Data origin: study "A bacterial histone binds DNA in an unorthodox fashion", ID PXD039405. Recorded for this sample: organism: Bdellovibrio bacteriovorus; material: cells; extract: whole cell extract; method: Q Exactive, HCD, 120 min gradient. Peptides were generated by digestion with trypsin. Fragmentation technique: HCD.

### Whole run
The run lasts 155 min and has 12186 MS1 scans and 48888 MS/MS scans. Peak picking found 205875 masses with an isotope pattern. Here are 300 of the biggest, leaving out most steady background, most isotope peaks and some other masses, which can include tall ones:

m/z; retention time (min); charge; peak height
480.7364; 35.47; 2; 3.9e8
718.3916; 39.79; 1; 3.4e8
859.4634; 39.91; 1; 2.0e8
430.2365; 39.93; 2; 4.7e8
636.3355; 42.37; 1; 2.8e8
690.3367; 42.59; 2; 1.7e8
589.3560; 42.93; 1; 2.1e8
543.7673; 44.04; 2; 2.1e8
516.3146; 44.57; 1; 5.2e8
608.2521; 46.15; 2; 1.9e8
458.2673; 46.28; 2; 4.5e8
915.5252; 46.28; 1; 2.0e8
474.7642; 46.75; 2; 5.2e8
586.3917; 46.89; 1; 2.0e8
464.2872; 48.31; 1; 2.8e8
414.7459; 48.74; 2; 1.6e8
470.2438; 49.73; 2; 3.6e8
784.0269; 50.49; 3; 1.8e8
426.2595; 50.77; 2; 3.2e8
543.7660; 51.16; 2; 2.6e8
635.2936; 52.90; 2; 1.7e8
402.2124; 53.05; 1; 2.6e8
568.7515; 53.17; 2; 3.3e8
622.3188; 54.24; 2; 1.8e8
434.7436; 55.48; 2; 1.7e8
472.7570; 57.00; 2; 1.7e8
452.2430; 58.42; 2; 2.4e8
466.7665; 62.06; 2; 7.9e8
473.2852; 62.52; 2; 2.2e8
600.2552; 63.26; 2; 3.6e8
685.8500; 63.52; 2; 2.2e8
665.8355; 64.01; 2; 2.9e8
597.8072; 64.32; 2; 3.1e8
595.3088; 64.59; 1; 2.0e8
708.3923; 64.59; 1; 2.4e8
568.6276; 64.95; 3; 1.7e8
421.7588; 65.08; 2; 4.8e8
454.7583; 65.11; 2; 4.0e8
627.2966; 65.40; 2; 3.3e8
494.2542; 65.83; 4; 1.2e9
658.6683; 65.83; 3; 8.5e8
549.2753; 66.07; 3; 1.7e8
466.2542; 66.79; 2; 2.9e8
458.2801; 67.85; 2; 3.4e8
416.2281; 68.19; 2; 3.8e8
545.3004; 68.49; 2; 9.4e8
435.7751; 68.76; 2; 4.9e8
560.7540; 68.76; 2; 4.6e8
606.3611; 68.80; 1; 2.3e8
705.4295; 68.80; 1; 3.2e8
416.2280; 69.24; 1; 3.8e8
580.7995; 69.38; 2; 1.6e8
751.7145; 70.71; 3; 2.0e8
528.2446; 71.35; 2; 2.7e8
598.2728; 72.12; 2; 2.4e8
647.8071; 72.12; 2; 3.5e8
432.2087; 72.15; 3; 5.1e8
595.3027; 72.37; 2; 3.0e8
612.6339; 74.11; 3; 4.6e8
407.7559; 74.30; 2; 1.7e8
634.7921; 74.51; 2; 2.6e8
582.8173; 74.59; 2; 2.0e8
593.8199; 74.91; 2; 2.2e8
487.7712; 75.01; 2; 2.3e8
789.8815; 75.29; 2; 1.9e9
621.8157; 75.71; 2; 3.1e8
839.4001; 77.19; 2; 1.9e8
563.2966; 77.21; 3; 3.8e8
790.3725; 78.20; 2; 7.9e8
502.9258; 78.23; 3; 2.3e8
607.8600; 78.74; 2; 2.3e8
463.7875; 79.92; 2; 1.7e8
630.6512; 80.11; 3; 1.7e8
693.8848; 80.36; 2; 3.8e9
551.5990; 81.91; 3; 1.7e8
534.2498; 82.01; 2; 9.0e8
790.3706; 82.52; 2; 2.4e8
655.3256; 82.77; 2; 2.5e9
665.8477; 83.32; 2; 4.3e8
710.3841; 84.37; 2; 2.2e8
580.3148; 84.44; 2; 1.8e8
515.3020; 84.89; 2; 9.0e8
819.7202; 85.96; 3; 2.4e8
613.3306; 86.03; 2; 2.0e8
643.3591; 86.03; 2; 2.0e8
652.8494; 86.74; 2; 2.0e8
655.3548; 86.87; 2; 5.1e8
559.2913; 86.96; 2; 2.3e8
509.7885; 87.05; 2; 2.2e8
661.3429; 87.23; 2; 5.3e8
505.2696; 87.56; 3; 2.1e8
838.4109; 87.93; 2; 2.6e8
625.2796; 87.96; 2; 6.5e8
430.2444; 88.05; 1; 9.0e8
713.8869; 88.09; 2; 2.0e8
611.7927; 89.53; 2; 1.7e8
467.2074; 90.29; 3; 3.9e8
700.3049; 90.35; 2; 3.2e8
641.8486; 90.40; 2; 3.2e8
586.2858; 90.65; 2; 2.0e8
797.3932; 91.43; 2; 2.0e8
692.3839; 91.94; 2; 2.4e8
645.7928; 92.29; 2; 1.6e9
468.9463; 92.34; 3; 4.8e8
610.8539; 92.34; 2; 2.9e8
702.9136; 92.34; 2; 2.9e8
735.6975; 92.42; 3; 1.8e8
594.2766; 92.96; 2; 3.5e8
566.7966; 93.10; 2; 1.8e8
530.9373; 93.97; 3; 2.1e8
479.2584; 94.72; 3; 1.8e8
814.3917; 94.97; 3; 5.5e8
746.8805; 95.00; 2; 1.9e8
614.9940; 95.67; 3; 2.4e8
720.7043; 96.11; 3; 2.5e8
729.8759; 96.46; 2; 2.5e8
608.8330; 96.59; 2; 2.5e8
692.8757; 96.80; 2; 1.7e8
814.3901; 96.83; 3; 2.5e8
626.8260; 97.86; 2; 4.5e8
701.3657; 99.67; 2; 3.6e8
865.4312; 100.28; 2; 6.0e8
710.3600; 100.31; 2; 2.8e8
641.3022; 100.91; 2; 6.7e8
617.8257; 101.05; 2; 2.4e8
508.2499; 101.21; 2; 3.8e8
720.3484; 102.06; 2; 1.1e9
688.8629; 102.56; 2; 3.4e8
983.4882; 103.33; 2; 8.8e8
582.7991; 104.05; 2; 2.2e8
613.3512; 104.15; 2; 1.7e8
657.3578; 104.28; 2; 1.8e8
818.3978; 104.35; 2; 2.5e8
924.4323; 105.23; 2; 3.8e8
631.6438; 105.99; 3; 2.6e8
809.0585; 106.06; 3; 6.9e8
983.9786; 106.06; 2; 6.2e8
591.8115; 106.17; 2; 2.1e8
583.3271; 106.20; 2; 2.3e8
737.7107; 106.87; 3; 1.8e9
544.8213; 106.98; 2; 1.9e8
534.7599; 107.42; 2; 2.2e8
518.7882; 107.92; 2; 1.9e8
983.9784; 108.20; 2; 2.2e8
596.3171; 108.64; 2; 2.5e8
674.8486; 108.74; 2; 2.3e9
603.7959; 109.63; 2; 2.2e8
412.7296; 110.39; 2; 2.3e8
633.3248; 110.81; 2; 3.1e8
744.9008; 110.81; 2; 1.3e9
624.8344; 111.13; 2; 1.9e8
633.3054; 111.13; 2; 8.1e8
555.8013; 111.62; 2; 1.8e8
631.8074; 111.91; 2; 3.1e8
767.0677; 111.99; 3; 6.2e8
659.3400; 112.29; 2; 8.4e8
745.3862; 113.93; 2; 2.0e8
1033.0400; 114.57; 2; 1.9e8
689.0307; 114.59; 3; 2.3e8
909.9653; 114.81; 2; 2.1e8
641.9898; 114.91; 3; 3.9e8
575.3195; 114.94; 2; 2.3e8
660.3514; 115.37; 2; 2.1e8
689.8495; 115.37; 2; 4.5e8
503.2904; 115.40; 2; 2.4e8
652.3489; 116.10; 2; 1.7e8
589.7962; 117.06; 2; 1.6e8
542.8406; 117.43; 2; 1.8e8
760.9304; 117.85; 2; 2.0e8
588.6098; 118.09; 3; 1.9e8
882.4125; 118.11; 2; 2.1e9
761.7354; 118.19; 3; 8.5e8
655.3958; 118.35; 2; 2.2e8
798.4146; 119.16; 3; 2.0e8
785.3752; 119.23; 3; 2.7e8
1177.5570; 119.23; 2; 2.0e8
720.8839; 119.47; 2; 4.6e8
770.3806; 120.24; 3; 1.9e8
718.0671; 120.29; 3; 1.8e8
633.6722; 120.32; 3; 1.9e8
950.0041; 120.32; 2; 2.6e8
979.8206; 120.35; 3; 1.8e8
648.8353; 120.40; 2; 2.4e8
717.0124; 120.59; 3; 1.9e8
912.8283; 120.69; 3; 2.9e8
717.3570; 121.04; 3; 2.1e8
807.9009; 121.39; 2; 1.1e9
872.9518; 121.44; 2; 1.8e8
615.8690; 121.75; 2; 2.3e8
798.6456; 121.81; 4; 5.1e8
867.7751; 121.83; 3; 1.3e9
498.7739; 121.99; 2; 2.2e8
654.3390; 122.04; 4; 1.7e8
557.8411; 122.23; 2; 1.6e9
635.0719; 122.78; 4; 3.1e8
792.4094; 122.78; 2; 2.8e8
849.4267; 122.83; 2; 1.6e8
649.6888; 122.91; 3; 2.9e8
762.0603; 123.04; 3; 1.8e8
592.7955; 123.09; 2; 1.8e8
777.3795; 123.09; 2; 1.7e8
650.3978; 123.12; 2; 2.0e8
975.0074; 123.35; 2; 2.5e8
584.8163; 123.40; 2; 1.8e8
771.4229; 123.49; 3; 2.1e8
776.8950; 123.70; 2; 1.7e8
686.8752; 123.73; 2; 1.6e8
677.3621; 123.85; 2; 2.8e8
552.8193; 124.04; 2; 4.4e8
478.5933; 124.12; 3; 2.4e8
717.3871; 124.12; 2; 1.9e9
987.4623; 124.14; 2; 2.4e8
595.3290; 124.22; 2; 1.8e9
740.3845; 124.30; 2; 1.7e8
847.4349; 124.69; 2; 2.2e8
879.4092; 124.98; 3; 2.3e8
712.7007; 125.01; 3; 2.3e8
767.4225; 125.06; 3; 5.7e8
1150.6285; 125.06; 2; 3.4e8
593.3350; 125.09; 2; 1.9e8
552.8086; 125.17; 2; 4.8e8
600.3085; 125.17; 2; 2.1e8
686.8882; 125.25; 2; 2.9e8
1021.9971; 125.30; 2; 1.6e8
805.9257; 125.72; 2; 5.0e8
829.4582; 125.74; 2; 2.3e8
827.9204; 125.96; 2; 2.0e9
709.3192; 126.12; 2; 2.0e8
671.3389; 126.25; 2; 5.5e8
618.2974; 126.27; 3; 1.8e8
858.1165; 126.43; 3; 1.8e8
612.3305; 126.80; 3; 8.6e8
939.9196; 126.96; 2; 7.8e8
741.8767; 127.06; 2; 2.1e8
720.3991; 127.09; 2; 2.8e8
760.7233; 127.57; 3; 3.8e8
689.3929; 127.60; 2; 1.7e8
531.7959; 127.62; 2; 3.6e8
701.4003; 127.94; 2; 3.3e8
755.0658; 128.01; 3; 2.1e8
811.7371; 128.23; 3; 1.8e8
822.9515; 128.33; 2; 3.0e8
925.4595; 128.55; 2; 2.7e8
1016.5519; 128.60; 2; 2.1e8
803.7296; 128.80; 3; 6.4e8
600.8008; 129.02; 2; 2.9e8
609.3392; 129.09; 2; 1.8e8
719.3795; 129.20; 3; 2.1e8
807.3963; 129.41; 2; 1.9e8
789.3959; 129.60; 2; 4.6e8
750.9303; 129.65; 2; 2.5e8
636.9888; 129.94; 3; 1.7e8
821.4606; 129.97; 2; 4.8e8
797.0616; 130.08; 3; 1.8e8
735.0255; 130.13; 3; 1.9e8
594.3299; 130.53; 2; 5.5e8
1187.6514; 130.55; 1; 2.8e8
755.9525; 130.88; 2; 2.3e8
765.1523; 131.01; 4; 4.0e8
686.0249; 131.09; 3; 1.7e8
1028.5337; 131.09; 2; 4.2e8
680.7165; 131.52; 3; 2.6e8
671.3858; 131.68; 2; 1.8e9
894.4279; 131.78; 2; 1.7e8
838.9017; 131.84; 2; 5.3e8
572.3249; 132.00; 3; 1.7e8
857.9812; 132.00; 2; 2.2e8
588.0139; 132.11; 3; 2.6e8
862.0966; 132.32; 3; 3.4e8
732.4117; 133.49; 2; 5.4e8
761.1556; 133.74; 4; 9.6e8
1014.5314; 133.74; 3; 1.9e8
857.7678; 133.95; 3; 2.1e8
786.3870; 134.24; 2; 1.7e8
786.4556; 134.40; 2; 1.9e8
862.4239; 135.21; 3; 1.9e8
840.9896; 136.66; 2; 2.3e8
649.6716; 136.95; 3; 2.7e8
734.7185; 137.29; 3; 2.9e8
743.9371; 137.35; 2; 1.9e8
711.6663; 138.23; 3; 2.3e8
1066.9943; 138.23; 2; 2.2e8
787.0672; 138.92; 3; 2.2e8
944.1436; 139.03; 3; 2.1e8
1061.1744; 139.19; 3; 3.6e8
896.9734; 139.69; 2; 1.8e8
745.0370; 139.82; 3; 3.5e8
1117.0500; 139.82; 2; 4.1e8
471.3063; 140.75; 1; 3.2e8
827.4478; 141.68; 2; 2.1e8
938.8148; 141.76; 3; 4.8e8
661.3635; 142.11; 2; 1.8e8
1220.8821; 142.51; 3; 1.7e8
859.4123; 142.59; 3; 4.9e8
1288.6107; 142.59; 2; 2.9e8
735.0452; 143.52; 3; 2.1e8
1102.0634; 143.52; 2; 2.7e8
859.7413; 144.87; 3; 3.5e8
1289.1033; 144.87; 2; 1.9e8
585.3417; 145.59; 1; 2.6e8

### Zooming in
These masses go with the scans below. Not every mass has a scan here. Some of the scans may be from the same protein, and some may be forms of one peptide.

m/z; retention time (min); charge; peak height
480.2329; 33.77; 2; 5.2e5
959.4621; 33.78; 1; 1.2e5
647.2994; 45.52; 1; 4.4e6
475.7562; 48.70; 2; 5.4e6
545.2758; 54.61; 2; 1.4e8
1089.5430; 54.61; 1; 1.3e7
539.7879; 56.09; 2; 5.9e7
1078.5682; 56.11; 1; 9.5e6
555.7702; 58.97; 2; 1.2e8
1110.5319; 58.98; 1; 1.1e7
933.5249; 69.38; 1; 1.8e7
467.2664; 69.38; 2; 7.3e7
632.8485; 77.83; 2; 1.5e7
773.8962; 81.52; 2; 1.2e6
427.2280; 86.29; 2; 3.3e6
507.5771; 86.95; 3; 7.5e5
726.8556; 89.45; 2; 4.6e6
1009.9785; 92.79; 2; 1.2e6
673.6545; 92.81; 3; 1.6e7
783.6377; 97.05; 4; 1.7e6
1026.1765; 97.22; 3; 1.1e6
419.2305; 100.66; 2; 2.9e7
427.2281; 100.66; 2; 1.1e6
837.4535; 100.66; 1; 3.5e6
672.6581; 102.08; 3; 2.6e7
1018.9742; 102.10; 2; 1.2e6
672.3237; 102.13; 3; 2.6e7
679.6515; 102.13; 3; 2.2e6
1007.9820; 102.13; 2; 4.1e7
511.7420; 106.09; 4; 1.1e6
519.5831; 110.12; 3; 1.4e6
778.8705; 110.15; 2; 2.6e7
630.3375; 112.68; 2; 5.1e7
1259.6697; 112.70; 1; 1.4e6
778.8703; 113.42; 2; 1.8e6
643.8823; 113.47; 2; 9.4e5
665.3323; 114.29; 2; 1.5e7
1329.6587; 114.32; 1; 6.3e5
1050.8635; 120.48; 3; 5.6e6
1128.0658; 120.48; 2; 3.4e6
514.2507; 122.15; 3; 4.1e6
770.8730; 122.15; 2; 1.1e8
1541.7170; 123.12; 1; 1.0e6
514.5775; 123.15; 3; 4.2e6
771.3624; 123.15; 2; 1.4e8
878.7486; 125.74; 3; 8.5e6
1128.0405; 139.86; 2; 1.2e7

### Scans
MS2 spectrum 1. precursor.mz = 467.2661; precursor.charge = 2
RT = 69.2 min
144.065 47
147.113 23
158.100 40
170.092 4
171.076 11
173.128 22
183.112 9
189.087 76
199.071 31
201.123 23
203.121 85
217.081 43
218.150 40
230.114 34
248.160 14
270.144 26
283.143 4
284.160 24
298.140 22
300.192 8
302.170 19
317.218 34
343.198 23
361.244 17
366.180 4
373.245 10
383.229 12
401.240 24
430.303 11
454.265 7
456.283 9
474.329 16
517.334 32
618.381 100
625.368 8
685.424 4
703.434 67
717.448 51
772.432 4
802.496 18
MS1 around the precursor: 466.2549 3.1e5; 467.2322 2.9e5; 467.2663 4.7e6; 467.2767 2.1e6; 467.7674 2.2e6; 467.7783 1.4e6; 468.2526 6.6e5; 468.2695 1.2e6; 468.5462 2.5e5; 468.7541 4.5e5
Labelled peaks:
y(1) +K 147.113
y(2) +A 218.150
y(3) +V 317.218
y(4) +I 430.303
y(5) +S 517.334
y(6) +T 618.381
y(7) +V 717.448
b(2) +DT 217.081
y(2)-NH3 201.123
y(3)-NH3 300.192
y(8)-NH3++ 401.240
b(2)-H2O 199.071
b(3)-H2O 298.140
a(2) 189.087
internal-TVT-H2O 284.160
internal-TVT 302.170
Rank 1: DTVTSIVAK (prob. 0.99)

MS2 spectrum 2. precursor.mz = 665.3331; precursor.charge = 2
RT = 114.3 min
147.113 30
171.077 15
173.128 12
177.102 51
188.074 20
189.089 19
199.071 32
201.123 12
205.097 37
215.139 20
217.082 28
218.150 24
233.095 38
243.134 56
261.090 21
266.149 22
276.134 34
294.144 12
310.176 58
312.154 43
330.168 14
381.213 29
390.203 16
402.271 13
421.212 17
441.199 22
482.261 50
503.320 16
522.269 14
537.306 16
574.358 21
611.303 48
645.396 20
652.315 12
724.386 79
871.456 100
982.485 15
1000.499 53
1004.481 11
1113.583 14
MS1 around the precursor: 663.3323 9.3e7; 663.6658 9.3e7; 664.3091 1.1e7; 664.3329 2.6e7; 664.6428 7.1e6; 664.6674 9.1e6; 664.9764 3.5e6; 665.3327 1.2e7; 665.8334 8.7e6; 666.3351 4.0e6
Labelled peaks:
y(1) +K 147.113
y(2) +Y 310.176
y(3) +A 381.213
y(4) +T 482.261
y(5) +E 611.303
y(6) +L 724.386
y(7) +F 871.456
y(8) +E 1000.499
y(9) +L 1113.583
b(2) +ES 217.082
b(3) +L 330.168
y(8)-H2O 982.485
b(2)-H2O 199.071
b(3)-H2O 312.154
b(4)-H2O 441.199
a(2) 189.089
internal-SL-CO 173.128
internal-SL 201.123
internal-LE-CO 215.139
internal-LE 243.134
internal-LEF 390.203
Rank 1: ESLEFLETAYK (prob. 0.99)

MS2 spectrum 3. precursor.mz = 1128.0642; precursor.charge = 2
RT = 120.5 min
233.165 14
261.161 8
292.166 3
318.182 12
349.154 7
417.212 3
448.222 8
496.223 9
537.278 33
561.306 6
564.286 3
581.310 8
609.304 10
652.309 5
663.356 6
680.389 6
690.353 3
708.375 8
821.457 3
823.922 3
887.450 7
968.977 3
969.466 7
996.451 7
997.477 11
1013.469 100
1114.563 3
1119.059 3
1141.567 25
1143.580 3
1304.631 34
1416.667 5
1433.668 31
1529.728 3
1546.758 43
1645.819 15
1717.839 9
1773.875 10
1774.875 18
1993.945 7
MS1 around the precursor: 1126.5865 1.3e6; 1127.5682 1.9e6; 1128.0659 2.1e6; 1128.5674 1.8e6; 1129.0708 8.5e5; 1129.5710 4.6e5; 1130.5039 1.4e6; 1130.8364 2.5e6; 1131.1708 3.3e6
Labelled peaks:
y(4) 537.278
y(5) +D 652.309
y(8) +PYT 1013.469
y(9) +K 1141.567
y(10) +Y 1304.631
y(11) +E 1433.668
y(12) +L 1546.758
y(13) +V 1645.819
y(15) +GA 1773.875
y(15)++ 887.450
y(16)++ +Y 968.977
y(17) +G 1993.945
y(17)++ 997.477
b(2) +FI 261.161
b(3) +G 318.182
b(6) +YGA 609.304
b(7) +V 708.375
b(8) +L 821.457
b(15) 1717.839
y(8)-NH3 996.451
y(12)-NH3 1529.728
b(7)-H2O 690.353
a(2) 233.165
a(6) 581.310
parent-NH3++ 1119.059
internal-YK 292.166
internal-GYGA 349.154
y(15) M+1 1774.875
Rank 1: FIGYGAVLEYKPYTDTNFR via the M+1 peak (prob. 0.99)

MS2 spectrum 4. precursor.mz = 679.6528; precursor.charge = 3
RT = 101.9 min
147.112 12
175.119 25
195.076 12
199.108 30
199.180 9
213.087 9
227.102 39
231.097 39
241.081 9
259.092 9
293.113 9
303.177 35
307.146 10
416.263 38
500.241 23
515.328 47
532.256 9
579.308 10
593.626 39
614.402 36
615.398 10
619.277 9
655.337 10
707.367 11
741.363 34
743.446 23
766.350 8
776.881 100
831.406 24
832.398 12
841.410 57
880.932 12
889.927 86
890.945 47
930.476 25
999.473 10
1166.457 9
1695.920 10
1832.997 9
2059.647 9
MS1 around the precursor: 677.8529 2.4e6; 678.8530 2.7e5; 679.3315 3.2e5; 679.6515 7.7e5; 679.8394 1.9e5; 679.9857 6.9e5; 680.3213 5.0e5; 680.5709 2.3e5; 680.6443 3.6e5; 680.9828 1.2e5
Labelled peaks:
y(1) +R 175.119
y(3) +GA 303.177
y(4) +L 416.263
y(5) +V 515.328
y(6) +V 614.402
y(7) +E 743.446
y(12)++ 655.337
y(14)++ +GD 741.363
y(15)++ +A 776.881
y(16)++ +E 841.410
y(17)++ +P 889.927
y(17)+++ 593.626
b(2) +EE 259.092
b(11) 1166.457
y(16)-H2O++ 832.398
y(17)-H2O++ 880.932
b(2)-H2O 241.081
a(2) 231.097
internal-EP-CO 199.108
internal-EP 227.102
Rank 1: EEPEAGDDITSQEVVLGAR and a sodium ion in place of a proton (+21.982 Da), position not fixed by the fragments (prob. 0.90)

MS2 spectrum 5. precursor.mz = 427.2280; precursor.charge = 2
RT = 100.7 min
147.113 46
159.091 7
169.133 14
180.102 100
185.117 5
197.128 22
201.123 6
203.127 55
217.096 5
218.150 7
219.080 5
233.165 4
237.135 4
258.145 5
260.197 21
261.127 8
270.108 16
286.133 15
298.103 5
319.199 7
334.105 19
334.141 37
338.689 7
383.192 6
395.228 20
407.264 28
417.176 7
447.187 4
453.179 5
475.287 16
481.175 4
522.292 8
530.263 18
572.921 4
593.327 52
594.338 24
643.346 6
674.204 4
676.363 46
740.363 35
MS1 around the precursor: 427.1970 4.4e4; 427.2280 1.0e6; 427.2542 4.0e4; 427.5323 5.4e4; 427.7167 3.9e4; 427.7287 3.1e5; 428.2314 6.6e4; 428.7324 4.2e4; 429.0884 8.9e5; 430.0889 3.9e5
Labelled peaks:
y(1) +K 147.113
y(2) +L 260.197
y(3) +F 407.264
y(4) +D 522.292
y(5) +A 593.327
y(6) +M[+15.9949] 740.363
b(2) +LM[+15.9949] 261.127
b(4) +AD 447.187
y(6)-CH4SO 676.363
b(2)-CH4SO 197.128
b(4)-CH4SO 383.192
b(5)-CH4SO 530.263
b(6)-CH4SO 643.346
parent-CH4SO++ 395.228
internal-M[+15.9949]AD 334.105
internal-ADF 334.141
internal-M[+15.9949]ADF 481.175
Rank 1: LM[+15.9949]ADFLK (prob. 0.99)

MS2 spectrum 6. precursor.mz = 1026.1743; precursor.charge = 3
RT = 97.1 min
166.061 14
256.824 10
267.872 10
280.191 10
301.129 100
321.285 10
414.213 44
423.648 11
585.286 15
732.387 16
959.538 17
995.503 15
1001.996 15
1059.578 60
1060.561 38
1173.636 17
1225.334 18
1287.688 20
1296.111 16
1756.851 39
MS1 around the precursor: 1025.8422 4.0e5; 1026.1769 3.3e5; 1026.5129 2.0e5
Labelled peaks:
y(10) 1059.578
y(12) +DI 1287.688
b(2) +YH 301.129
b(3) +L 414.213
b(9) 1060.561
Rank 1: YHLAYANVKEEPEAGDDITSQEVVLGAR via the M+2 peak (prob. 0.55)

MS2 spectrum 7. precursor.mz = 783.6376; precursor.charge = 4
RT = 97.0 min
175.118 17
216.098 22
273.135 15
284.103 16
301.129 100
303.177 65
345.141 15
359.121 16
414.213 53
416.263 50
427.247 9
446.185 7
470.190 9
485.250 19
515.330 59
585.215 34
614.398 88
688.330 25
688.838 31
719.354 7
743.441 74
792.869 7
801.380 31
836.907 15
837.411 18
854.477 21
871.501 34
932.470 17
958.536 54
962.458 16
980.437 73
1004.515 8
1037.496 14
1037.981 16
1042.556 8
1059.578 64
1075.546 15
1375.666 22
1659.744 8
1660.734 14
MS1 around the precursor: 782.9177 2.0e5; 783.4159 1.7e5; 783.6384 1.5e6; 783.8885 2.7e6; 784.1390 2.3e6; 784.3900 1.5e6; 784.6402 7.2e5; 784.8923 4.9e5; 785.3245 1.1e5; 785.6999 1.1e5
Compared with scan 4, this peptide measures about 1094.58 Da heavier. Shared peaks include that scan's y(1), y(3), y(4), y(5), y(6) and y(7).
Labelled peaks:
y(1) +R 175.118
y(3) +GA 303.177
y(4) +L 416.263
y(5) +V 515.330
y(6) +V 614.398
y(7) +E 743.441
y(8) +Q 871.501
y(9) +S 958.536
y(10) +T 1059.578
b(2) +YH 301.129
b(3) +L 414.213
b(4) +A 485.250
b(6) +YA 719.354
b(8) +NV 932.470
b(11) +K[+57.0215]EE 1375.666
b(11)++ 688.330
b(13)++ +PE 801.380
b(14)++ +A 836.907
b(17)++ +GDD 980.437
y(8)-NH3 854.477
y(8)-H2O++ 427.247
y(10)-NH3 1042.556
b(13)-NH3++ 792.869
a(2) 273.135
internal-SQ 216.098
internal-SQE 345.141
internal-AGDD 359.121
internal-TSQE 446.185
internal-PEAGD 470.190
internal-PEAGDD 585.215
b(14)++ M+1 837.411
Rank 1: YHLAYANVK[+57.0215]EEPEAGDDITSQEVVLGAR (prob. 0.70)

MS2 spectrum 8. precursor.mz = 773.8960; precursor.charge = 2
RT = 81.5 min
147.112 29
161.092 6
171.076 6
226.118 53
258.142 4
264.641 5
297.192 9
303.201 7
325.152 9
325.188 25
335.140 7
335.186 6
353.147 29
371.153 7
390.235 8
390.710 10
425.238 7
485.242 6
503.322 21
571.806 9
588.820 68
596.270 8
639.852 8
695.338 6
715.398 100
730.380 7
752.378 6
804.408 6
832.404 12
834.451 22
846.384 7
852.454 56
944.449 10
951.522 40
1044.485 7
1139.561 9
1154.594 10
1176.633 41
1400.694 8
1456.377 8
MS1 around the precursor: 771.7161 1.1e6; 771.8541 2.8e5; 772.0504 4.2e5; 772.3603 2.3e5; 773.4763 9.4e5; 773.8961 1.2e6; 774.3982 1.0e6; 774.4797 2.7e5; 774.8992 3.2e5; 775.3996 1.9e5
Labelled peaks:
y(1) +K 147.112
y(3) +GV 303.201
y(4) +S 390.235
y(5) +L 503.322
y(7) +PD 715.398
y(8) +H 852.454
y(9) +V 951.522
y(11) +PQ 1176.633
y(11)++ 588.820
b(4) 371.153
b(6) +PQ 596.270
b(7) +V 695.338
b(8) +H 832.404
b(10) +PD 1044.485
b(14) 1400.694
y(8)-H2O 834.451
b(4)-H2O 353.147
b(11)-H2O 1139.561
internal-PQ 226.118
internal-LSG 258.142
internal-PQV 325.188
Rank 1: [-17.0265]-QASTPQVHPDLSGVK (prob. 0.99)

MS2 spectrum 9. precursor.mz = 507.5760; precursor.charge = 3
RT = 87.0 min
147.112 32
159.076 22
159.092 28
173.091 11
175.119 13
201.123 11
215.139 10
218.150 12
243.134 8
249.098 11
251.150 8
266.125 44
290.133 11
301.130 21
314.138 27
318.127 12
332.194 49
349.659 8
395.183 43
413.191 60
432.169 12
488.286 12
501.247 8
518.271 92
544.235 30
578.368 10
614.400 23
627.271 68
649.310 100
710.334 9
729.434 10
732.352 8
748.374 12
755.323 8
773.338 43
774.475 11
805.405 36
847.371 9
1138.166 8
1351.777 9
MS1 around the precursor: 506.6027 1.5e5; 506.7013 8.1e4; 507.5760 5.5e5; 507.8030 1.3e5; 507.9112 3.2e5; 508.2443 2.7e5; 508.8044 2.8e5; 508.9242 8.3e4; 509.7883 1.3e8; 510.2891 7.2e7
Labelled peaks:
y(1) +K 147.112
y(2) +A 218.150
y(3) +N 332.194
y(4) +W 518.271
y(5) +M 649.310
y(6) +V 748.374
y(7) +G 805.405
b(2) +HQ 266.125
b(3) +F 413.191
b(4) +M 544.235
b(7) +TAG 773.338
y(2)-NH3 201.123
y(4)-NH3 501.247
b(2)-NH3 249.098
b(3)-H2O 395.183
b(5)-H2O 627.271
b(5)-H2O++ 314.138
b(6)-H2O++ 349.659
b(7)-H2O 755.323
internal-TA 173.091
internal-MW-CO 290.133
internal-WN 301.130
internal-MW 318.127
internal-MWN 432.169
Imm-W 159.092
Rank 1: HQFMTAGVMWNAK (prob. 0.99)

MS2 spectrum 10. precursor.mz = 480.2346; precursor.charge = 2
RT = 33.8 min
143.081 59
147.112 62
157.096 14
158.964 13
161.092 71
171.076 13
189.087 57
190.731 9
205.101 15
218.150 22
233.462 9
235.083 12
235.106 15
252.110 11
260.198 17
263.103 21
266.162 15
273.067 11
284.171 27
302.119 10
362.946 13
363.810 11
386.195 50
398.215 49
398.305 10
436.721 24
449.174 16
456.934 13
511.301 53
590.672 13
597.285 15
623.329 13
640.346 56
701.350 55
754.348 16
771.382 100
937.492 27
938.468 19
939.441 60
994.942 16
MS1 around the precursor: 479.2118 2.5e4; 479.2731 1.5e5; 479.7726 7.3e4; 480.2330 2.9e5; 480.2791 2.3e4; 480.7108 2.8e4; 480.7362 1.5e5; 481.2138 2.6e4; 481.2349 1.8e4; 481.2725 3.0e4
Labelled peaks:
y(1) +K 147.112
y(2) +H 284.171
y(3) +N 398.215
y(4) +I 511.301
y(5) +E 640.346
y(6) +M 771.382
y(6)++ 386.195
y(7)++ +T 436.721
b(2) +ST 189.087
b(4) +ME 449.174
y(2)-H2O 266.162
y(6)-NH3 754.348
b(2)-H2O 171.076
b(3)-H2O 302.119
a(2) 161.092
internal-NH 252.110
Rank 1: STMEINHK (prob. 0.99)

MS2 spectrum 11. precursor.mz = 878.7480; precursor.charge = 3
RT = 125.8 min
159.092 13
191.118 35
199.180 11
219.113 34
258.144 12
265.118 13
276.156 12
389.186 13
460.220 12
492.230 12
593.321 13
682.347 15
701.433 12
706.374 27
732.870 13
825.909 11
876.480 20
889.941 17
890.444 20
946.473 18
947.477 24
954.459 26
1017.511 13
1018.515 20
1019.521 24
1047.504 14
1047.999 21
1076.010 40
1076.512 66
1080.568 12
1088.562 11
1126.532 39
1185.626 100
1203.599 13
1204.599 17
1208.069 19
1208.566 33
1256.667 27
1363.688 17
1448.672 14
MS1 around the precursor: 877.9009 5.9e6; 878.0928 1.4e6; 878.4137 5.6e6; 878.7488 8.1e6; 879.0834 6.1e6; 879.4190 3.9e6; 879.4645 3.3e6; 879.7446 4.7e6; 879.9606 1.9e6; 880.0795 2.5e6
Labelled peaks:
y(2) +EK 276.156
y(4) +SE 492.230
y(11) 1363.688
y(11)++ 682.347
y(12)++ +T 732.870
y(13)++ +W 825.909
y(14)++ +Q 889.941
y(15)++ +E 954.459
y(16)++ +W 1047.504
y(17)++ +G 1076.010
y(18)++ +T 1126.532
y(19)++ +Y 1208.069
b(2) +FA 219.113
y(2)-H2O 258.144
a(2) 191.118
Imm-W 159.092
y(14)++ M+1 890.444
y(16)++ M+1 1047.999
y(17)++ M+1 1076.512
y(19)++ M+1 1208.566
Rank 1: FAYTGWEQWTPRLEFQTSEEK via the M+1 peak (prob. 0.99)

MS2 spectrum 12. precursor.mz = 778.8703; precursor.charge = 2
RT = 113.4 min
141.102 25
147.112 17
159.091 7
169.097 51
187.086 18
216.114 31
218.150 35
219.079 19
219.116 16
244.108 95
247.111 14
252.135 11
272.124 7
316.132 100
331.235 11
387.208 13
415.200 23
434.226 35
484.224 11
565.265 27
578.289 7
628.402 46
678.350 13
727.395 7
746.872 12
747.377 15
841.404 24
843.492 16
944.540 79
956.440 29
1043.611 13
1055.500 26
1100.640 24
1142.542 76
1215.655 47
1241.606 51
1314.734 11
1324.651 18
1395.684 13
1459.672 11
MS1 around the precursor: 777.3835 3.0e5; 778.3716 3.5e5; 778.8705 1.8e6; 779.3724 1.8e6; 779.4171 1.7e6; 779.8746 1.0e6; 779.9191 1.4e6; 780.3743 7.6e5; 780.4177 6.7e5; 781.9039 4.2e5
Labelled peaks:
y(1) +K 147.112
y(2) +A 218.150
y(4) +SE 434.226
y(5) +M 565.265
y(6) +L 678.350
y(7) +Y 841.404
y(8) +D 956.440
y(9) +V 1055.500
y(10) +S 1142.542
y(11) +V 1241.606
y(13) +AM[+15.9949] 1459.672
b(2) +PA 169.097
b(3) +M[+15.9949] 316.132
b(4) +V 415.200
y(12)-CH4SO 1324.651
y(13)-CH4SO 1395.684
b(3)-CH4SO 252.135
b(5)-H2O 484.224
a(2) 141.102
a(4) 387.208
parent-CH4SO++ 746.872
internal-AM[+15.9949] 219.079
internal-M[+15.9949]V-CO 219.116
internal-M[+15.9949]V 247.111
parent-CH4SO++ M+1 747.377
Rank 1: PAM[+15.9949]VSVDYLMSEAK (prob. 0.99)

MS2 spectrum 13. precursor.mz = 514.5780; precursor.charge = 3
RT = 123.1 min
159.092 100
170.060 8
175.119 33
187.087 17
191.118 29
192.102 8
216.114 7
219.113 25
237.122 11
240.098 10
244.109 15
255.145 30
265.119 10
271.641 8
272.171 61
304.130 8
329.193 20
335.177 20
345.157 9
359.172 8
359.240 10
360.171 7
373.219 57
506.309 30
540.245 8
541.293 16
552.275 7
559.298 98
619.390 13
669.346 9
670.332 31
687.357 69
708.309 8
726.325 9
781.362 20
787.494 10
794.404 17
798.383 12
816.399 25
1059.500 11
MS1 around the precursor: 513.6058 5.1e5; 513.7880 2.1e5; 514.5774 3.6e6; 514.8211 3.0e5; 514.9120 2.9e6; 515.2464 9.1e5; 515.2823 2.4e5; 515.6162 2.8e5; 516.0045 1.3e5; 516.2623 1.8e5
Labelled peaks:
y(1) +R 175.119
y(2) +P 272.171
y(3) +T 373.219
y(4) +W 559.298
y(5) +Q 687.357
y(6) +E 816.399
y(8) +GW 1059.500
b(2) +FA 219.113
b(5) +YTG 540.245
b(6) +W 726.325
y(2)-NH3 255.145
y(4)-H2O 541.293
y(4)-NH3++ 271.641
y(5)-H2O 669.346
y(5)-NH3 670.332
y(5)-H2O++ 335.177
y(6)-H2O 798.383
b(6)-H2O 708.309
a(2) 191.118
internal-GW-CO 216.114
internal-YT-CO 237.122
internal-GW 244.109
internal-YT 265.119
internal-TGW 345.157
Imm-W 159.092
Rank 1: FAYTGWEQWTPR (prob. 0.99)

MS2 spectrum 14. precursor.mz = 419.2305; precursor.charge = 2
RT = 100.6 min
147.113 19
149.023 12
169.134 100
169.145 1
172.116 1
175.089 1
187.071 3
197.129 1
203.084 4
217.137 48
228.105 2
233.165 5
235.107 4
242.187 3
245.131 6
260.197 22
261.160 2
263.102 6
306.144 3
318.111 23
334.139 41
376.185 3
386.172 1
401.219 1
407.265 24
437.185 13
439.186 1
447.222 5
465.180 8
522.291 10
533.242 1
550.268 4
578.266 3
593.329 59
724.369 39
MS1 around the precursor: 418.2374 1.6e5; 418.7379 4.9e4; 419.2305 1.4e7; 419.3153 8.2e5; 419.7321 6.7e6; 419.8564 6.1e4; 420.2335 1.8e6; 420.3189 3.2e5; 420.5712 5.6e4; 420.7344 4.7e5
Compared with scan 5, the neutral mass is about 16.00 Da lighter. Recurring here: that scan's y(1), y(2), y(3), y(4) and y(5). Shifted by that mass: scan 5's b(2) to 245.131, y(6) to 724.369.
Labelled peaks:
y(1) +K 147.113
y(2) +L 260.197
y(3) +F 407.265
y(4) +D 522.291
y(5) +A 593.329
y(6) +M 724.369
b(2) +LM 245.131
b(5) +ADF 578.266
y(2)-H2O 242.187
a(2) 217.137
a(5) 550.268
internal-MA-CO 175.089
internal-AD 187.071
internal-MA 203.084
internal-FL-CO 233.165
internal-DF-CO 235.107
internal-FL 261.160
internal-DF 263.102
internal-MAD 318.111
internal-ADF 334.139
internal-DFL 376.185
internal-ADFL 447.222
internal-MADF 465.180
Rank 1: LMADFLK (prob. 0.99)

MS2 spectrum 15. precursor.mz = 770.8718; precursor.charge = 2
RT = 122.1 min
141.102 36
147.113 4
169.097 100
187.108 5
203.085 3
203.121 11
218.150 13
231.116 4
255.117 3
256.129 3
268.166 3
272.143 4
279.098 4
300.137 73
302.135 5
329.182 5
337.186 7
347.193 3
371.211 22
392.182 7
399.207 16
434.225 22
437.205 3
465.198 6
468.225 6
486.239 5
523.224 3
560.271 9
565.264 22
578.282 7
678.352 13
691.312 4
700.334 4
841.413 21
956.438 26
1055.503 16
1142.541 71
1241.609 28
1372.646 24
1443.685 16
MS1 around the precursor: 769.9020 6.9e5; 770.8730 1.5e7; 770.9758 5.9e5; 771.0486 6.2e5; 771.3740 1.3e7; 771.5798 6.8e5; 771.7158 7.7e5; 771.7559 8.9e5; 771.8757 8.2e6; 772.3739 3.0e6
Compared with scan 12, the neutral mass is about 16.00 Da lighter. Recurring here: that scan's y(4), y(5), y(6), y(7), y(8), y(9), y(10) and y(11). Shifted by that mass: scan 12's b(3) to 300.137, b(4) to 399.207, y(13) to 1443.685.
Labelled peaks:
y(1) +K 147.113
y(2) +A 218.150
y(3) +E 347.193
y(4) +S 434.225
y(5) +M 565.264
y(6) +L 678.352
y(7) +Y 841.413
y(8) +D 956.438
y(9) +V 1055.503
y(10) +S 1142.541
y(11) +V 1241.609
y(12) +M 1372.646
y(13) +A 1443.685
b(2) +PA 169.097
b(3) +M 300.137
b(4) +V 399.207
b(5) +S 486.239
b(7) +VD 700.334
y(3)-H2O 329.182
b(5)-H2O 468.225
a(2) 141.102
a(3) 272.143
a(4) 371.211
internal-VS 187.108
internal-AM 203.085
internal-MV-CO 203.121
internal-MV 231.116
internal-DY 279.098
internal-SVD 302.135
internal-DYL 392.182
internal-SVDY 465.198
internal-DYLM 523.224
Rank 1: PAMVSVDYLMSEAK (prob. 0.99)

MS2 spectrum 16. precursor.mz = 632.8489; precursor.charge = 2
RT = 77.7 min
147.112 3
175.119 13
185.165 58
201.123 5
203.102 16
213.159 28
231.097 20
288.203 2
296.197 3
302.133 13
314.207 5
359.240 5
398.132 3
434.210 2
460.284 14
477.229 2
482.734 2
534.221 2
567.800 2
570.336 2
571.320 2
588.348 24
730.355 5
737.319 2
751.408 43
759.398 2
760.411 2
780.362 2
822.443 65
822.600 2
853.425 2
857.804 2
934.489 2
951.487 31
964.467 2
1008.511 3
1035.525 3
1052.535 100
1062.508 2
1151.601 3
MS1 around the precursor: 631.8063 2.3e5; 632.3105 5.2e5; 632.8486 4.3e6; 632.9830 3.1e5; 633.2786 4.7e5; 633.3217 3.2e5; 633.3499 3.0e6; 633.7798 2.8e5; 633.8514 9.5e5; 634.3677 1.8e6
Labelled peaks:
y(1) +R 175.119
y(2) +I 288.203
y(3) +A 359.240
y(4) +T 460.284
y(5) +Q 588.348
y(6) +Y 751.408
y(7) +A 822.443
y(8) +E 951.487
y(9) +T 1052.535
y(10) +V 1151.601
b(2) +LV 213.159
b(3) +T 314.207
y(5)-H2O 570.336
y(5)-NH3 571.320
b(3)-H2O 296.197
a(2) 185.165
internal-VT 201.123
internal-TE-CO 203.102
internal-TE 231.097
internal-TEA 302.133
Rank 1: LVTEAYQTAIR (prob. 0.95)

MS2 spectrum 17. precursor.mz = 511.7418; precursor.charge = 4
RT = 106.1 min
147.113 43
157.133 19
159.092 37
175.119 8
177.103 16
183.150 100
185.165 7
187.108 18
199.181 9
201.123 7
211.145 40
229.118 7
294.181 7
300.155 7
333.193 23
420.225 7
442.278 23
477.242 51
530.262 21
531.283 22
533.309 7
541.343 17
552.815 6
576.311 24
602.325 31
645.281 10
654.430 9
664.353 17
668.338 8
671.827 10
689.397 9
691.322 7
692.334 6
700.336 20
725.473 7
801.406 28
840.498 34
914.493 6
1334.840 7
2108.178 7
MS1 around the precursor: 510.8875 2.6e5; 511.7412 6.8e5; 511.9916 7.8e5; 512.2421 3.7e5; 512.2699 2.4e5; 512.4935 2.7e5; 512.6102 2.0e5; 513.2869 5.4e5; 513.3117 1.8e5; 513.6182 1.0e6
Labelled peaks: none made
Rank 1: no confident match

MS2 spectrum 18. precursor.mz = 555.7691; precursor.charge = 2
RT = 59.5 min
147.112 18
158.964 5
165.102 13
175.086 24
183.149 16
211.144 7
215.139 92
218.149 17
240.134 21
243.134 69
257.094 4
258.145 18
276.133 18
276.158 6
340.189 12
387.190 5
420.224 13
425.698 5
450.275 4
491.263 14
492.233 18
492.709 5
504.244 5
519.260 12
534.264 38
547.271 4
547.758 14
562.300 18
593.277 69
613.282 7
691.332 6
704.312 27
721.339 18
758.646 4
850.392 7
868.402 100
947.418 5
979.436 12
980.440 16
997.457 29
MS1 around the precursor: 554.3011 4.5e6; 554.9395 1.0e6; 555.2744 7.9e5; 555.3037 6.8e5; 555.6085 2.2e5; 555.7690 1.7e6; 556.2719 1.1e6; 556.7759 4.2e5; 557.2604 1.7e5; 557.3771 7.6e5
Labelled peaks:
y(1) +K 147.112
y(2) +E 276.158
y(4) +SE 492.233
y(5) +T 593.277
y(6) +Q 721.339
y(7) +F 868.402
y(8) +E 997.457
b(2) +LE 243.134
y(2)-H2O 258.145
y(3)-H2O 387.190
y(6)-NH3 704.312
y(7)-H2O 850.392
y(7)-H2O++ 425.698
y(8)-H2O 979.436
y(8)-NH3 980.440
b(8)-NH3 947.418
a(2) 215.139
internal-FQ 276.133
Rank 1: LEFQTSEEK (prob. 0.99)

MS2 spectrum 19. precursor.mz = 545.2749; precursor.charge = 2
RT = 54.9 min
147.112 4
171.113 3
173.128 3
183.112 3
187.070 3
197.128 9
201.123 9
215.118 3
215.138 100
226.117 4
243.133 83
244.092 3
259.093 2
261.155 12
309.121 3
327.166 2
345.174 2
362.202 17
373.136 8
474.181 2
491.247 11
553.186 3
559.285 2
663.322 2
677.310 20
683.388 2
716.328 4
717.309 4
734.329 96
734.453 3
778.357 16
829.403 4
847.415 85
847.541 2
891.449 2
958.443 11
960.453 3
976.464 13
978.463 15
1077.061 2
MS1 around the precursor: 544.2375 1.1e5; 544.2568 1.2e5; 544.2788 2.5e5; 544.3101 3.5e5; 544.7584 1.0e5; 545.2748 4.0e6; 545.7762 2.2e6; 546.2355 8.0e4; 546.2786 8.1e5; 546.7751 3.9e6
Labelled peaks:
y(1) +K 147.112
y(2) +N 261.155
y(3) +T 362.202
y(4) +E 491.247
y(6) +GE 677.310
y(7) +G 734.329
y(8) +I 847.415
y(9) +E 976.464
b(2) +LE 243.133
b(8) 829.403
y(3)-NH3 345.174
y(7)-H2O 716.328
y(7)-NH3 717.309
y(9)-H2O 958.443
a(2) 215.138
internal-IG 171.113
internal-GE 187.070
internal-GGE 244.092
internal-EE 259.093
internal-GGEE 373.136
internal-EETN 474.181
Rank 1: LEIGGEETNK (prob. 0.99)

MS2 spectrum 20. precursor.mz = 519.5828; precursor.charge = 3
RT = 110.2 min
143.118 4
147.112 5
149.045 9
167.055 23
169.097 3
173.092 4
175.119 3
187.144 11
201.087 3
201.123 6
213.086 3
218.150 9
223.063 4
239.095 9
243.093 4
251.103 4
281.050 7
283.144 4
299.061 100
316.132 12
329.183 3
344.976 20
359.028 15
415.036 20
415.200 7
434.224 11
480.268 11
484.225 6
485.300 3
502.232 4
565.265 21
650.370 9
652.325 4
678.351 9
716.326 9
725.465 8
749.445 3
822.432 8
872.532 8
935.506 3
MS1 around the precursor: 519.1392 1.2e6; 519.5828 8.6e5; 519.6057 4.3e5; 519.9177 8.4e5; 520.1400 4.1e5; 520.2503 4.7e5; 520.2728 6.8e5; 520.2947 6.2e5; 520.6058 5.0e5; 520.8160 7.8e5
Same neutral mass as scan 12, in a different charge state, but 3 min earlier. The peaks in common include scan 12's b(2), b(3), b(4), y(1), y(2), y(4), y(5) and y(6).
Labelled peaks:
y(1) +K 147.112
y(2) +A 218.150
y(4) +SE 434.224
y(5) +M 565.265
y(6) +L 678.351
b(2) +PA 169.097
b(3) +M[+15.9949] 316.132
b(4) +V 415.200
b(5) +S 502.232
b(7) +VD 716.326
y(2)-NH3 201.123
y(3)-H2O 329.183
b(5)-H2O 484.225
b(7)-CH4SO 652.325
Rank 1: PAM[+15.9949]VSVDYLMSEAK (prob. 0.99)

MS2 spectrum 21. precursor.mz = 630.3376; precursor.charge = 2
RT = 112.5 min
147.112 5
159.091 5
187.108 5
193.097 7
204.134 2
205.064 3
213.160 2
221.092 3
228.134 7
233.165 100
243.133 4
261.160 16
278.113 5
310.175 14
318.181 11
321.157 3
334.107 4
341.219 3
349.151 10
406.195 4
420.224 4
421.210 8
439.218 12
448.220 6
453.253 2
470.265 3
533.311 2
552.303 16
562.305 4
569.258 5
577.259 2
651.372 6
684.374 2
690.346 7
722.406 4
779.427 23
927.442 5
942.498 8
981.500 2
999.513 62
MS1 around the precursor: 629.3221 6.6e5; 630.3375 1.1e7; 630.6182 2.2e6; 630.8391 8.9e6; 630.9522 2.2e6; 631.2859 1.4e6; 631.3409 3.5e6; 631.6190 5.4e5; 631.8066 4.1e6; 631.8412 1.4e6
Labelled peaks:
y(1) +K 147.112
y(2) +Y 310.175
y(3) +E 439.218
y(4) +L 552.303
y(5) +V 651.372
y(6) +A 722.406
y(7) +G 779.427
y(8) +Y 942.498
y(9) +G 999.513
b(2) +FI 261.160
b(3) +G 318.181
y(3)-H2O 421.210
y(9)-H2O 981.500
a(2) 233.165
internal-GY-CO 193.097
internal-VL 213.160
internal-GY 221.092
internal-GAV 228.134
internal-LE 243.133
internal-GYG 278.113
internal-GAVL 341.219
internal-GYGA 349.151
internal-LEY 406.195
Rank 1: FIGYGAVLEYK (prob. 0.99)

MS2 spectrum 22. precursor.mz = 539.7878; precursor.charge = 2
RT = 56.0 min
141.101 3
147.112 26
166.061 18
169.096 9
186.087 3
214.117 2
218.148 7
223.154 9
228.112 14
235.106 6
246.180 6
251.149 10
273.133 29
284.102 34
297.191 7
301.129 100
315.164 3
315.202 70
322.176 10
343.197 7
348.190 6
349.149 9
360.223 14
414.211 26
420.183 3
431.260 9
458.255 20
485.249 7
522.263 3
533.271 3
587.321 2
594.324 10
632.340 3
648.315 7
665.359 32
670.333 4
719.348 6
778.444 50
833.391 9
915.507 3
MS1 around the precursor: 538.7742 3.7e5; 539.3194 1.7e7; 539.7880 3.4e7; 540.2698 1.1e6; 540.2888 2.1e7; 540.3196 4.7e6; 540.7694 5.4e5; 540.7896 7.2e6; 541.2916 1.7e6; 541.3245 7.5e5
Labelled peaks:
y(1) +K 147.112
y(2) +V 246.180
y(3) +N 360.223
y(4) +A 431.260
y(5) +Y 594.324
y(6) +A 665.359
y(7) +L 778.444
y(8) +H 915.507
y(8)++ 458.255
b(2) +YH 301.129
b(3) +L 414.211
b(4) +A 485.249
b(5) +Y 648.315
b(6) +A 719.348
b(7) +N 833.391
y(3)-NH3 343.197
a(2) 273.133
internal-AN 186.087
internal-NV 214.117
internal-HL-CO 223.154
internal-AY 235.106
internal-HL 251.149
internal-LAY 348.190
internal-YAN 349.149
internal-AYAN 420.183
Rank 1: YHLAYANVK (prob. 0.99)

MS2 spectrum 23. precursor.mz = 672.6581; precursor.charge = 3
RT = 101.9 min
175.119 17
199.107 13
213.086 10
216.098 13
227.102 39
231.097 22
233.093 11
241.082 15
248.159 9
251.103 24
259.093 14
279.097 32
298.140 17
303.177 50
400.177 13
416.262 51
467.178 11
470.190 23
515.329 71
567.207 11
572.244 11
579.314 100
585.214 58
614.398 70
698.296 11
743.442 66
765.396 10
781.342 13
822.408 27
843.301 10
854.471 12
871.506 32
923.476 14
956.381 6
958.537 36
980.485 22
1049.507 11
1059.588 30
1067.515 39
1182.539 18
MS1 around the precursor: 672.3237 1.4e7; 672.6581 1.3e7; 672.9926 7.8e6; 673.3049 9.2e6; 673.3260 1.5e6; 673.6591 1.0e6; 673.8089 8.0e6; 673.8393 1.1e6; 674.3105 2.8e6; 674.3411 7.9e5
Labelled peaks:
y(1) +R 175.119
y(3) +GA 303.177
y(4) +L 416.262
y(5) +V 515.329
y(6) +V 614.398
y(7) +E 743.442
y(8) +Q 871.506
y(9) +S 958.537
y(10) +T 1059.588
b(2) +EE 259.093
b(8) 843.301
b(9) +I 956.381
y(8)-NH3 854.471
b(2)-H2O 241.082
b(4)-H2O 467.178
a(2) 231.097
internal-EP-CO 199.107
internal-SQ 216.098
internal-EP 227.102
internal-PEA 298.140
internal-PEAGD 470.190
internal-PEAGDD 585.214
Rank 1: EEPEAGDDITSQEVVLGAR via the M+1 peak (prob. 0.99)

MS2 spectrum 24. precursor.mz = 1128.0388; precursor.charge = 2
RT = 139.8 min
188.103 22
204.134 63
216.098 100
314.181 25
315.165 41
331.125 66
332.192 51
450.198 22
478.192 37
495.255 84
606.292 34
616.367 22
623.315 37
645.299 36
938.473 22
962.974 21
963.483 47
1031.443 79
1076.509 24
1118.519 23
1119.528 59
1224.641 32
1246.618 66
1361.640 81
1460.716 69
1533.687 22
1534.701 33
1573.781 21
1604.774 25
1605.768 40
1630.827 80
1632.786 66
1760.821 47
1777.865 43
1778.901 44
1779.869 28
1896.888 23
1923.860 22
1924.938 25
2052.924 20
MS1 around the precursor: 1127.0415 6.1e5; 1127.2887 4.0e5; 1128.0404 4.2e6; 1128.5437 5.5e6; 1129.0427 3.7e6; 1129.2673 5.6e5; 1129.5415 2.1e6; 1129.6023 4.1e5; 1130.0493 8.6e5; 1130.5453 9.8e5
Labelled peaks: none made
Rank 1: unassigned

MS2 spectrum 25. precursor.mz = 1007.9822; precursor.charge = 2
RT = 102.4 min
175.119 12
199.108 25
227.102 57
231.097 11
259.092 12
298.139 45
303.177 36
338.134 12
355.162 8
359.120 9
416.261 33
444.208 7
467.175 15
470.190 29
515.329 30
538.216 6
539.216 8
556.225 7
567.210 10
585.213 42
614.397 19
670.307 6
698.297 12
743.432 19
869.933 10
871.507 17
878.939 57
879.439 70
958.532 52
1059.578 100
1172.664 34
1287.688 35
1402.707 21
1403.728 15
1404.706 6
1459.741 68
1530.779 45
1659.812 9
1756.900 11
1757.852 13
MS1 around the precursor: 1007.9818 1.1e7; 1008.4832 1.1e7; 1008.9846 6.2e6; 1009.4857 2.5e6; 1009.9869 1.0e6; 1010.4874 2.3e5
Against scan 4, this peptide measures about 21.99 Da lighter. The peaks in common include scan 4's b(2), y(1), y(3), y(4), y(5), y(6) and y(7). Shifted by that mass, divided by the ion's charge: scan 4's y(17)++ to 878.939.
Labelled peaks:
y(1) +R 175.119
y(3) +GA 303.177
y(4) +L 416.261
y(5) +V 515.329
y(6) +V 614.397
y(7) +E 743.432
y(8) +Q 871.507
y(9) +S 958.532
y(10) +T 1059.578
y(11) +I 1172.664
y(12) +D 1287.688
y(13) +D 1402.707
y(14) +G 1459.741
y(15) +A 1530.779
y(16) +E 1659.812
y(17)++ +P 878.939
b(2) +EE 259.092
b(5) +PEA 556.225
y(17)-H2O++ 869.933
b(3)-H2O 338.134
b(4)-H2O 467.175
b(5)-H2O 538.216
a(2) 231.097
internal-EP-CO 199.108
internal-EP 227.102
internal-PEA 298.139
internal-PEAG 355.162
internal-AGDD 359.120
internal-SQEV 444.208
internal-PEAGD 470.190
internal-PEAGDD 585.213
y(17)++ M+1 879.439
Rank 1: EEPEAGDDITSQEVVLGAR (prob. 0.99)

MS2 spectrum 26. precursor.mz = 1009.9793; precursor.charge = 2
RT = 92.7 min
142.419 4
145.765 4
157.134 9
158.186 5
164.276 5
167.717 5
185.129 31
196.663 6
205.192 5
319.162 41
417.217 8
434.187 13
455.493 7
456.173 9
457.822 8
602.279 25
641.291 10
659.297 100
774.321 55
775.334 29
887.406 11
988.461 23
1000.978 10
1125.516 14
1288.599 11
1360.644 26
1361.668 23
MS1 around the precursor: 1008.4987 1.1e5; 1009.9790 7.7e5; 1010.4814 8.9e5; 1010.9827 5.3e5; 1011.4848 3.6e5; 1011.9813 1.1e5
Labelled peaks:
y(3) +GDK 319.162
y(4) +D 434.187
y(6) +PA 602.279
y(7) +G 659.297
y(8) +N[+0.9840] 774.321
y(9) +L 887.406
y(10) +T 988.461
y(11) +H 1125.516
y(12) +Y 1288.599
b(2) +AL 185.129
b(4) +MT 417.217
b(12) 1360.644
y(7)-H2O 641.291
a(2) 157.134
parent-H2O++ 1000.978
internal-PADGD 456.173
Rank 1: ALMTNLSYHTLN[+0.9840]GPADGDK (prob. 0.99)

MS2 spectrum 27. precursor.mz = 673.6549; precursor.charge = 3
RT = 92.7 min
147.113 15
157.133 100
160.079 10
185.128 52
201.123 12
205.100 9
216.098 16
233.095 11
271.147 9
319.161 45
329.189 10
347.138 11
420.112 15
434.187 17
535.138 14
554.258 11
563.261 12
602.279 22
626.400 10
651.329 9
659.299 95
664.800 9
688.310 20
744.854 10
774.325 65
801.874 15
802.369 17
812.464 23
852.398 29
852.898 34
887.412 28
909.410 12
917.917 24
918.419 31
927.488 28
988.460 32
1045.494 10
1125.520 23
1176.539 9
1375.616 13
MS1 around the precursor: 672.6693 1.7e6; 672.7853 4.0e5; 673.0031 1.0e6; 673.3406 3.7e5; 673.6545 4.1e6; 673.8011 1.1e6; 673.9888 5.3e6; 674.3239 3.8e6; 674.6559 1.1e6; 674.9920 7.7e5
Same neutral mass as scan 26, in a different charge state and at about the same time. Shared peaks include scan 26's y(3), y(4), y(6), y(7), y(8), y(9), y(10) and y(11).
Labelled peaks:
y(1) +K 147.113
y(3) +GD 319.161
y(4) +D 434.187
y(6) +PA 602.279
y(7) +G 659.299
y(8) +N[+0.9840] 774.325
y(9) +L 887.412
y(10) +T 988.460
y(11) +H 1125.520
y(11)++ 563.261
y(13) +SY 1375.616
y(13)++ 688.310
y(14)++ +L 744.854
y(15)++ +N 801.874
y(16)++ +T 852.398
y(17)++ +M 917.917
b(2) +AL 185.128
y(11)-H2O++ 554.258
y(17)-NH3++ 909.410
a(2) 157.133
internal-LS 201.123
internal-MT-CO 205.100
internal-TN 216.098
internal-MT 233.095
internal-MTN 347.138
y(15)++ M+1 802.369
y(16)++ M+1 852.898
y(17)++ M+1 918.419
Rank 1: ALMTNLSYHTLN[+0.9840]GPADGDK (prob. 0.99)

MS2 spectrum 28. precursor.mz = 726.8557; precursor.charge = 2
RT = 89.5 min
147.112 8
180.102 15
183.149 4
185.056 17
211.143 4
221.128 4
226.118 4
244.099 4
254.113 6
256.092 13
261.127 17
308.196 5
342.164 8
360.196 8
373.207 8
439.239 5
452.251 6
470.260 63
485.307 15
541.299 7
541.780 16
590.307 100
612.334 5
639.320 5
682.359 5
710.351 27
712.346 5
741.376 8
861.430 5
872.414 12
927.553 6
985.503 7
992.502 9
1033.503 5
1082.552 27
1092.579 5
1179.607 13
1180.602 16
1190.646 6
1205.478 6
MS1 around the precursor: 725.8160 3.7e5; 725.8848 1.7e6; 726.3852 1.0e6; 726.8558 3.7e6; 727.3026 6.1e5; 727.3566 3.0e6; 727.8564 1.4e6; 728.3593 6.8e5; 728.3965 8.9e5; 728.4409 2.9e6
Labelled peaks:
y(1) +K 147.112
y(3) +PE 373.207
y(4) +P 470.260
y(5) +A 541.299
y(6) +A 612.334
y(7) +E 741.376
y(8) +M 872.414
y(9) +L 985.503
y(10) +P 1082.552
y(10)++ 541.780
y(11) +P 1179.607
y(11)++ 590.307
y(4)-H2O 452.251
b(2)-H2O 185.056
b(3)-H2O 256.092
internal-PL-CO 183.149
internal-PL 211.143
internal-PPL 308.196
internal-PPLM 439.239
internal-PPLMEA 639.320
y(11) M+1 1180.602
Rank 1: DSAPPLMEAAPPEK (prob. 0.99)
Probably co-isolated: LM[+15.9949]VVSEQYPQLK (2+), giving b(2) 261.127, b(3) 360.196, y(4) 485.307, y(8) 992.502, y(10) 1190.646

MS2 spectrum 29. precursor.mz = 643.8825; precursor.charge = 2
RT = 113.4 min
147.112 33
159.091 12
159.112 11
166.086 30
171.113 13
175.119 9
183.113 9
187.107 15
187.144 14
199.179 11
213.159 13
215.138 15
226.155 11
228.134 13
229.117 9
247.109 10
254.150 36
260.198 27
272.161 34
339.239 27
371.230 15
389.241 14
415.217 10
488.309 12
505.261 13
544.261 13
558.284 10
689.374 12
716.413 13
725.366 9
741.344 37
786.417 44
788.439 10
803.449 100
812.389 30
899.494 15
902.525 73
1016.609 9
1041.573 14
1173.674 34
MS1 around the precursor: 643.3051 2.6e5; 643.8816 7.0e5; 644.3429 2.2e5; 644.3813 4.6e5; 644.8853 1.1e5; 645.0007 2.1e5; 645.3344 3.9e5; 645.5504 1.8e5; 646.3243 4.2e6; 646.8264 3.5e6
Labelled peaks: none made
Rank 1: no peptide assigned

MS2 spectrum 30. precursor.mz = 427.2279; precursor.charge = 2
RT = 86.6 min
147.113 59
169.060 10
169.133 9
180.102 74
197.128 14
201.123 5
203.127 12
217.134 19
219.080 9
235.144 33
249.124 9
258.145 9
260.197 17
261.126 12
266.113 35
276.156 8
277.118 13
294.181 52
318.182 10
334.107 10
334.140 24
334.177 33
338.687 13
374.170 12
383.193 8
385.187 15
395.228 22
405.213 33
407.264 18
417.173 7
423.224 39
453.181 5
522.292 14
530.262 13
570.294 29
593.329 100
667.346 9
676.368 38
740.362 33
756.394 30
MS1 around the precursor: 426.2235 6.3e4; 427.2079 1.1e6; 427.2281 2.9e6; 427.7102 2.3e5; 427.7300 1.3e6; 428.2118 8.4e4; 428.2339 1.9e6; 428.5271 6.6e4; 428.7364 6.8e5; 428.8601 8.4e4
Same precursor as scan 5, but 14 min earlier. The peaks in common include that scan's b(2), y(1), y(2), y(3), y(4), y(5) and y(6).
Labelled peaks:
y(1) +K 147.113
y(2) +L 260.197
y(3) +F 407.264
y(4) +D 522.292
y(5) +A 593.329
y(6) +M[+15.9949] 740.362
b(2) +LM[+15.9949] 261.126
y(6)-CH4SO 676.368
b(2)-CH4SO 197.128
b(4)-CH4SO 383.193
b(5)-CH4SO 530.262
parent-CH4SO++ 395.228
internal-M[+15.9949]AD 334.107
internal-ADF 334.140
Rank 1: LM[+15.9949]ADFLK (prob. 0.99)

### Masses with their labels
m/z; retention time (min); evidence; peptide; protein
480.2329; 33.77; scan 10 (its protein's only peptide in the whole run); STMEINHK; TerC family protein (Q6MR62) (rests on one peptide)
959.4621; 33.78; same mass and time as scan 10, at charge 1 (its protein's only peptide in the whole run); STMEINHK; TerC family protein (Q6MR62) (rests on one peptide)
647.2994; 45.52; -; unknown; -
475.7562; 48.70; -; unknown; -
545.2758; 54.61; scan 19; LEIGGEETNK; Porin (Q6MQK7)
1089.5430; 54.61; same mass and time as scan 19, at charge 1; LEIGGEETNK; Porin (Q6MQK7)
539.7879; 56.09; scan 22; YHLAYANVK; Porin (Q6MQK7)
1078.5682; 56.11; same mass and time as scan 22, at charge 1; YHLAYANVK; Porin (Q6MQK7)
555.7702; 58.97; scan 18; LEFQTSEEK; Porin (Q6MQK7)
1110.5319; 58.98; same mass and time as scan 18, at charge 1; LEFQTSEEK; Porin (Q6MQK7)
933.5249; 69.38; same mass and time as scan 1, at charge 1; DTVTSIVAK; Porin (Q6MQK7)
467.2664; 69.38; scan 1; DTVTSIVAK; Porin (Q6MQK7)
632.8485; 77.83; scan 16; LVTEAYQTAIR; J domain-containing protein (Q6MNU7)
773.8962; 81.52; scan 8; [-17.0265]-QASTPQVHPDLSGVK; J domain-containing protein (Q6MNU7)
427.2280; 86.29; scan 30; LM[+15.9949]ADFLK; Porin (Q6MQK7)
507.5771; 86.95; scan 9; HQFMTAGVMWNAK; Porin (Q6MQK7)
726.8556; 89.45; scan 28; DSAPPLMEAAPPEK; J domain-containing protein (Q6MNU7)
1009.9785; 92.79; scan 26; ALMTNLSYHTLN[+0.9840]GPADGDK; Porin (Q6MQK7)
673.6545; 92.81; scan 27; ALMTNLSYHTLN[+0.9840]GPADGDK; Porin (Q6MQK7)
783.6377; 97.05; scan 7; YHLAYANVK[+57.0215]EEPEAGDDITSQEVVLGAR (uncertain); Porin (Q6MQK7), if the peptide is right
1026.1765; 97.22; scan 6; YHLAYANVKEEPEAGDDITSQEVVLGAR via the M+2 peak (uncertain); Porin (Q6MQK7), if the peptide is right
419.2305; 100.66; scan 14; LMADFLK; Porin (Q6MQK7)
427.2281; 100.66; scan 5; LM[+15.9949]ADFLK; Porin (Q6MQK7)
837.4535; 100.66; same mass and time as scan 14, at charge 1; LMADFLK; Porin (Q6MQK7)
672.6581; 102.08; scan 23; EEPEAGDDITSQEVVLGAR via the M+1 peak; Porin (Q6MQK7)
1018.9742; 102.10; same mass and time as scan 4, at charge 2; EEPEAGDDITSQEVVLGAR + a sodium ion in place of a proton (+21.982 Da) (site open); Porin (Q6MQK7)
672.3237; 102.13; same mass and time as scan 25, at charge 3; EEPEAGDDITSQEVVLGAR; Porin (Q6MQK7)
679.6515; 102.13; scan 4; EEPEAGDDITSQEVVLGAR + a sodium ion in place of a proton (+21.982 Da) (site open); Porin (Q6MQK7)
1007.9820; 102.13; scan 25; EEPEAGDDITSQEVVLGAR; Porin (Q6MQK7)
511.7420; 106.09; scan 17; unknown; -
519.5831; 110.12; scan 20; PAM[+15.9949]VSVDYLMSEAK; Porin (Q6MQK7)
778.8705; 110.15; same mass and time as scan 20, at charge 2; PAM[+15.9949]VSVDYLMSEAK; Porin (Q6MQK7)
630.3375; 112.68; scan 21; FIGYGAVLEYK; Porin (Q6MQK7)
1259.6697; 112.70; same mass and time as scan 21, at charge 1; FIGYGAVLEYK; Porin (Q6MQK7)
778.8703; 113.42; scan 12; PAM[+15.9949]VSVDYLMSEAK; Porin (Q6MQK7)
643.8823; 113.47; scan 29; unknown; -
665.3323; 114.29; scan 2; ESLEFLETAYK; J domain-containing protein (Q6MNU7)
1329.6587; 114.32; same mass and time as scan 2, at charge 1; ESLEFLETAYK; J domain-containing protein (Q6MNU7)
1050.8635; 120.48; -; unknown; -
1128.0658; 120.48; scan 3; FIGYGAVLEYKPYTDTNFR via the M+1 peak; Porin (Q6MQK7)
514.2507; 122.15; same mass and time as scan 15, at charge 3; PAMVSVDYLMSEAK; Porin (Q6MQK7)
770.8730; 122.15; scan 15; PAMVSVDYLMSEAK; Porin (Q6MQK7)
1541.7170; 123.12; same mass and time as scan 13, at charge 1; FAYTGWEQWTPR; Porin (Q6MQK7)
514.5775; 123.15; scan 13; FAYTGWEQWTPR; Porin (Q6MQK7)
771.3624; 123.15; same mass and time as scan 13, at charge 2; FAYTGWEQWTPR; Porin (Q6MQK7)
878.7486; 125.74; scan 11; FAYTGWEQWTPRLEFQTSEEK via the M+1 peak; Porin (Q6MQK7)
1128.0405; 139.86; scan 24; unknown; -

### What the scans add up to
- Scans 1, 3, 4, 5, 9, 11, 12, 13, 14, 15, 18, 19, 20, 21, 22, 23, 25, 26, 27 and 30: 13 peptides of Porin (Bd0459, Q6MQK7). These scans cover residues 202-247 and 254-347 of its 347 residues. Scans 6 and 7 may belong here too.
- Scans 2, 8, 16 and 28: 4 peptides of J domain-containing protein (Bd1136, Q6MNU7). These scans cover residues 40-53, 62-76, 107-117 and 122-132 of its 139 residues.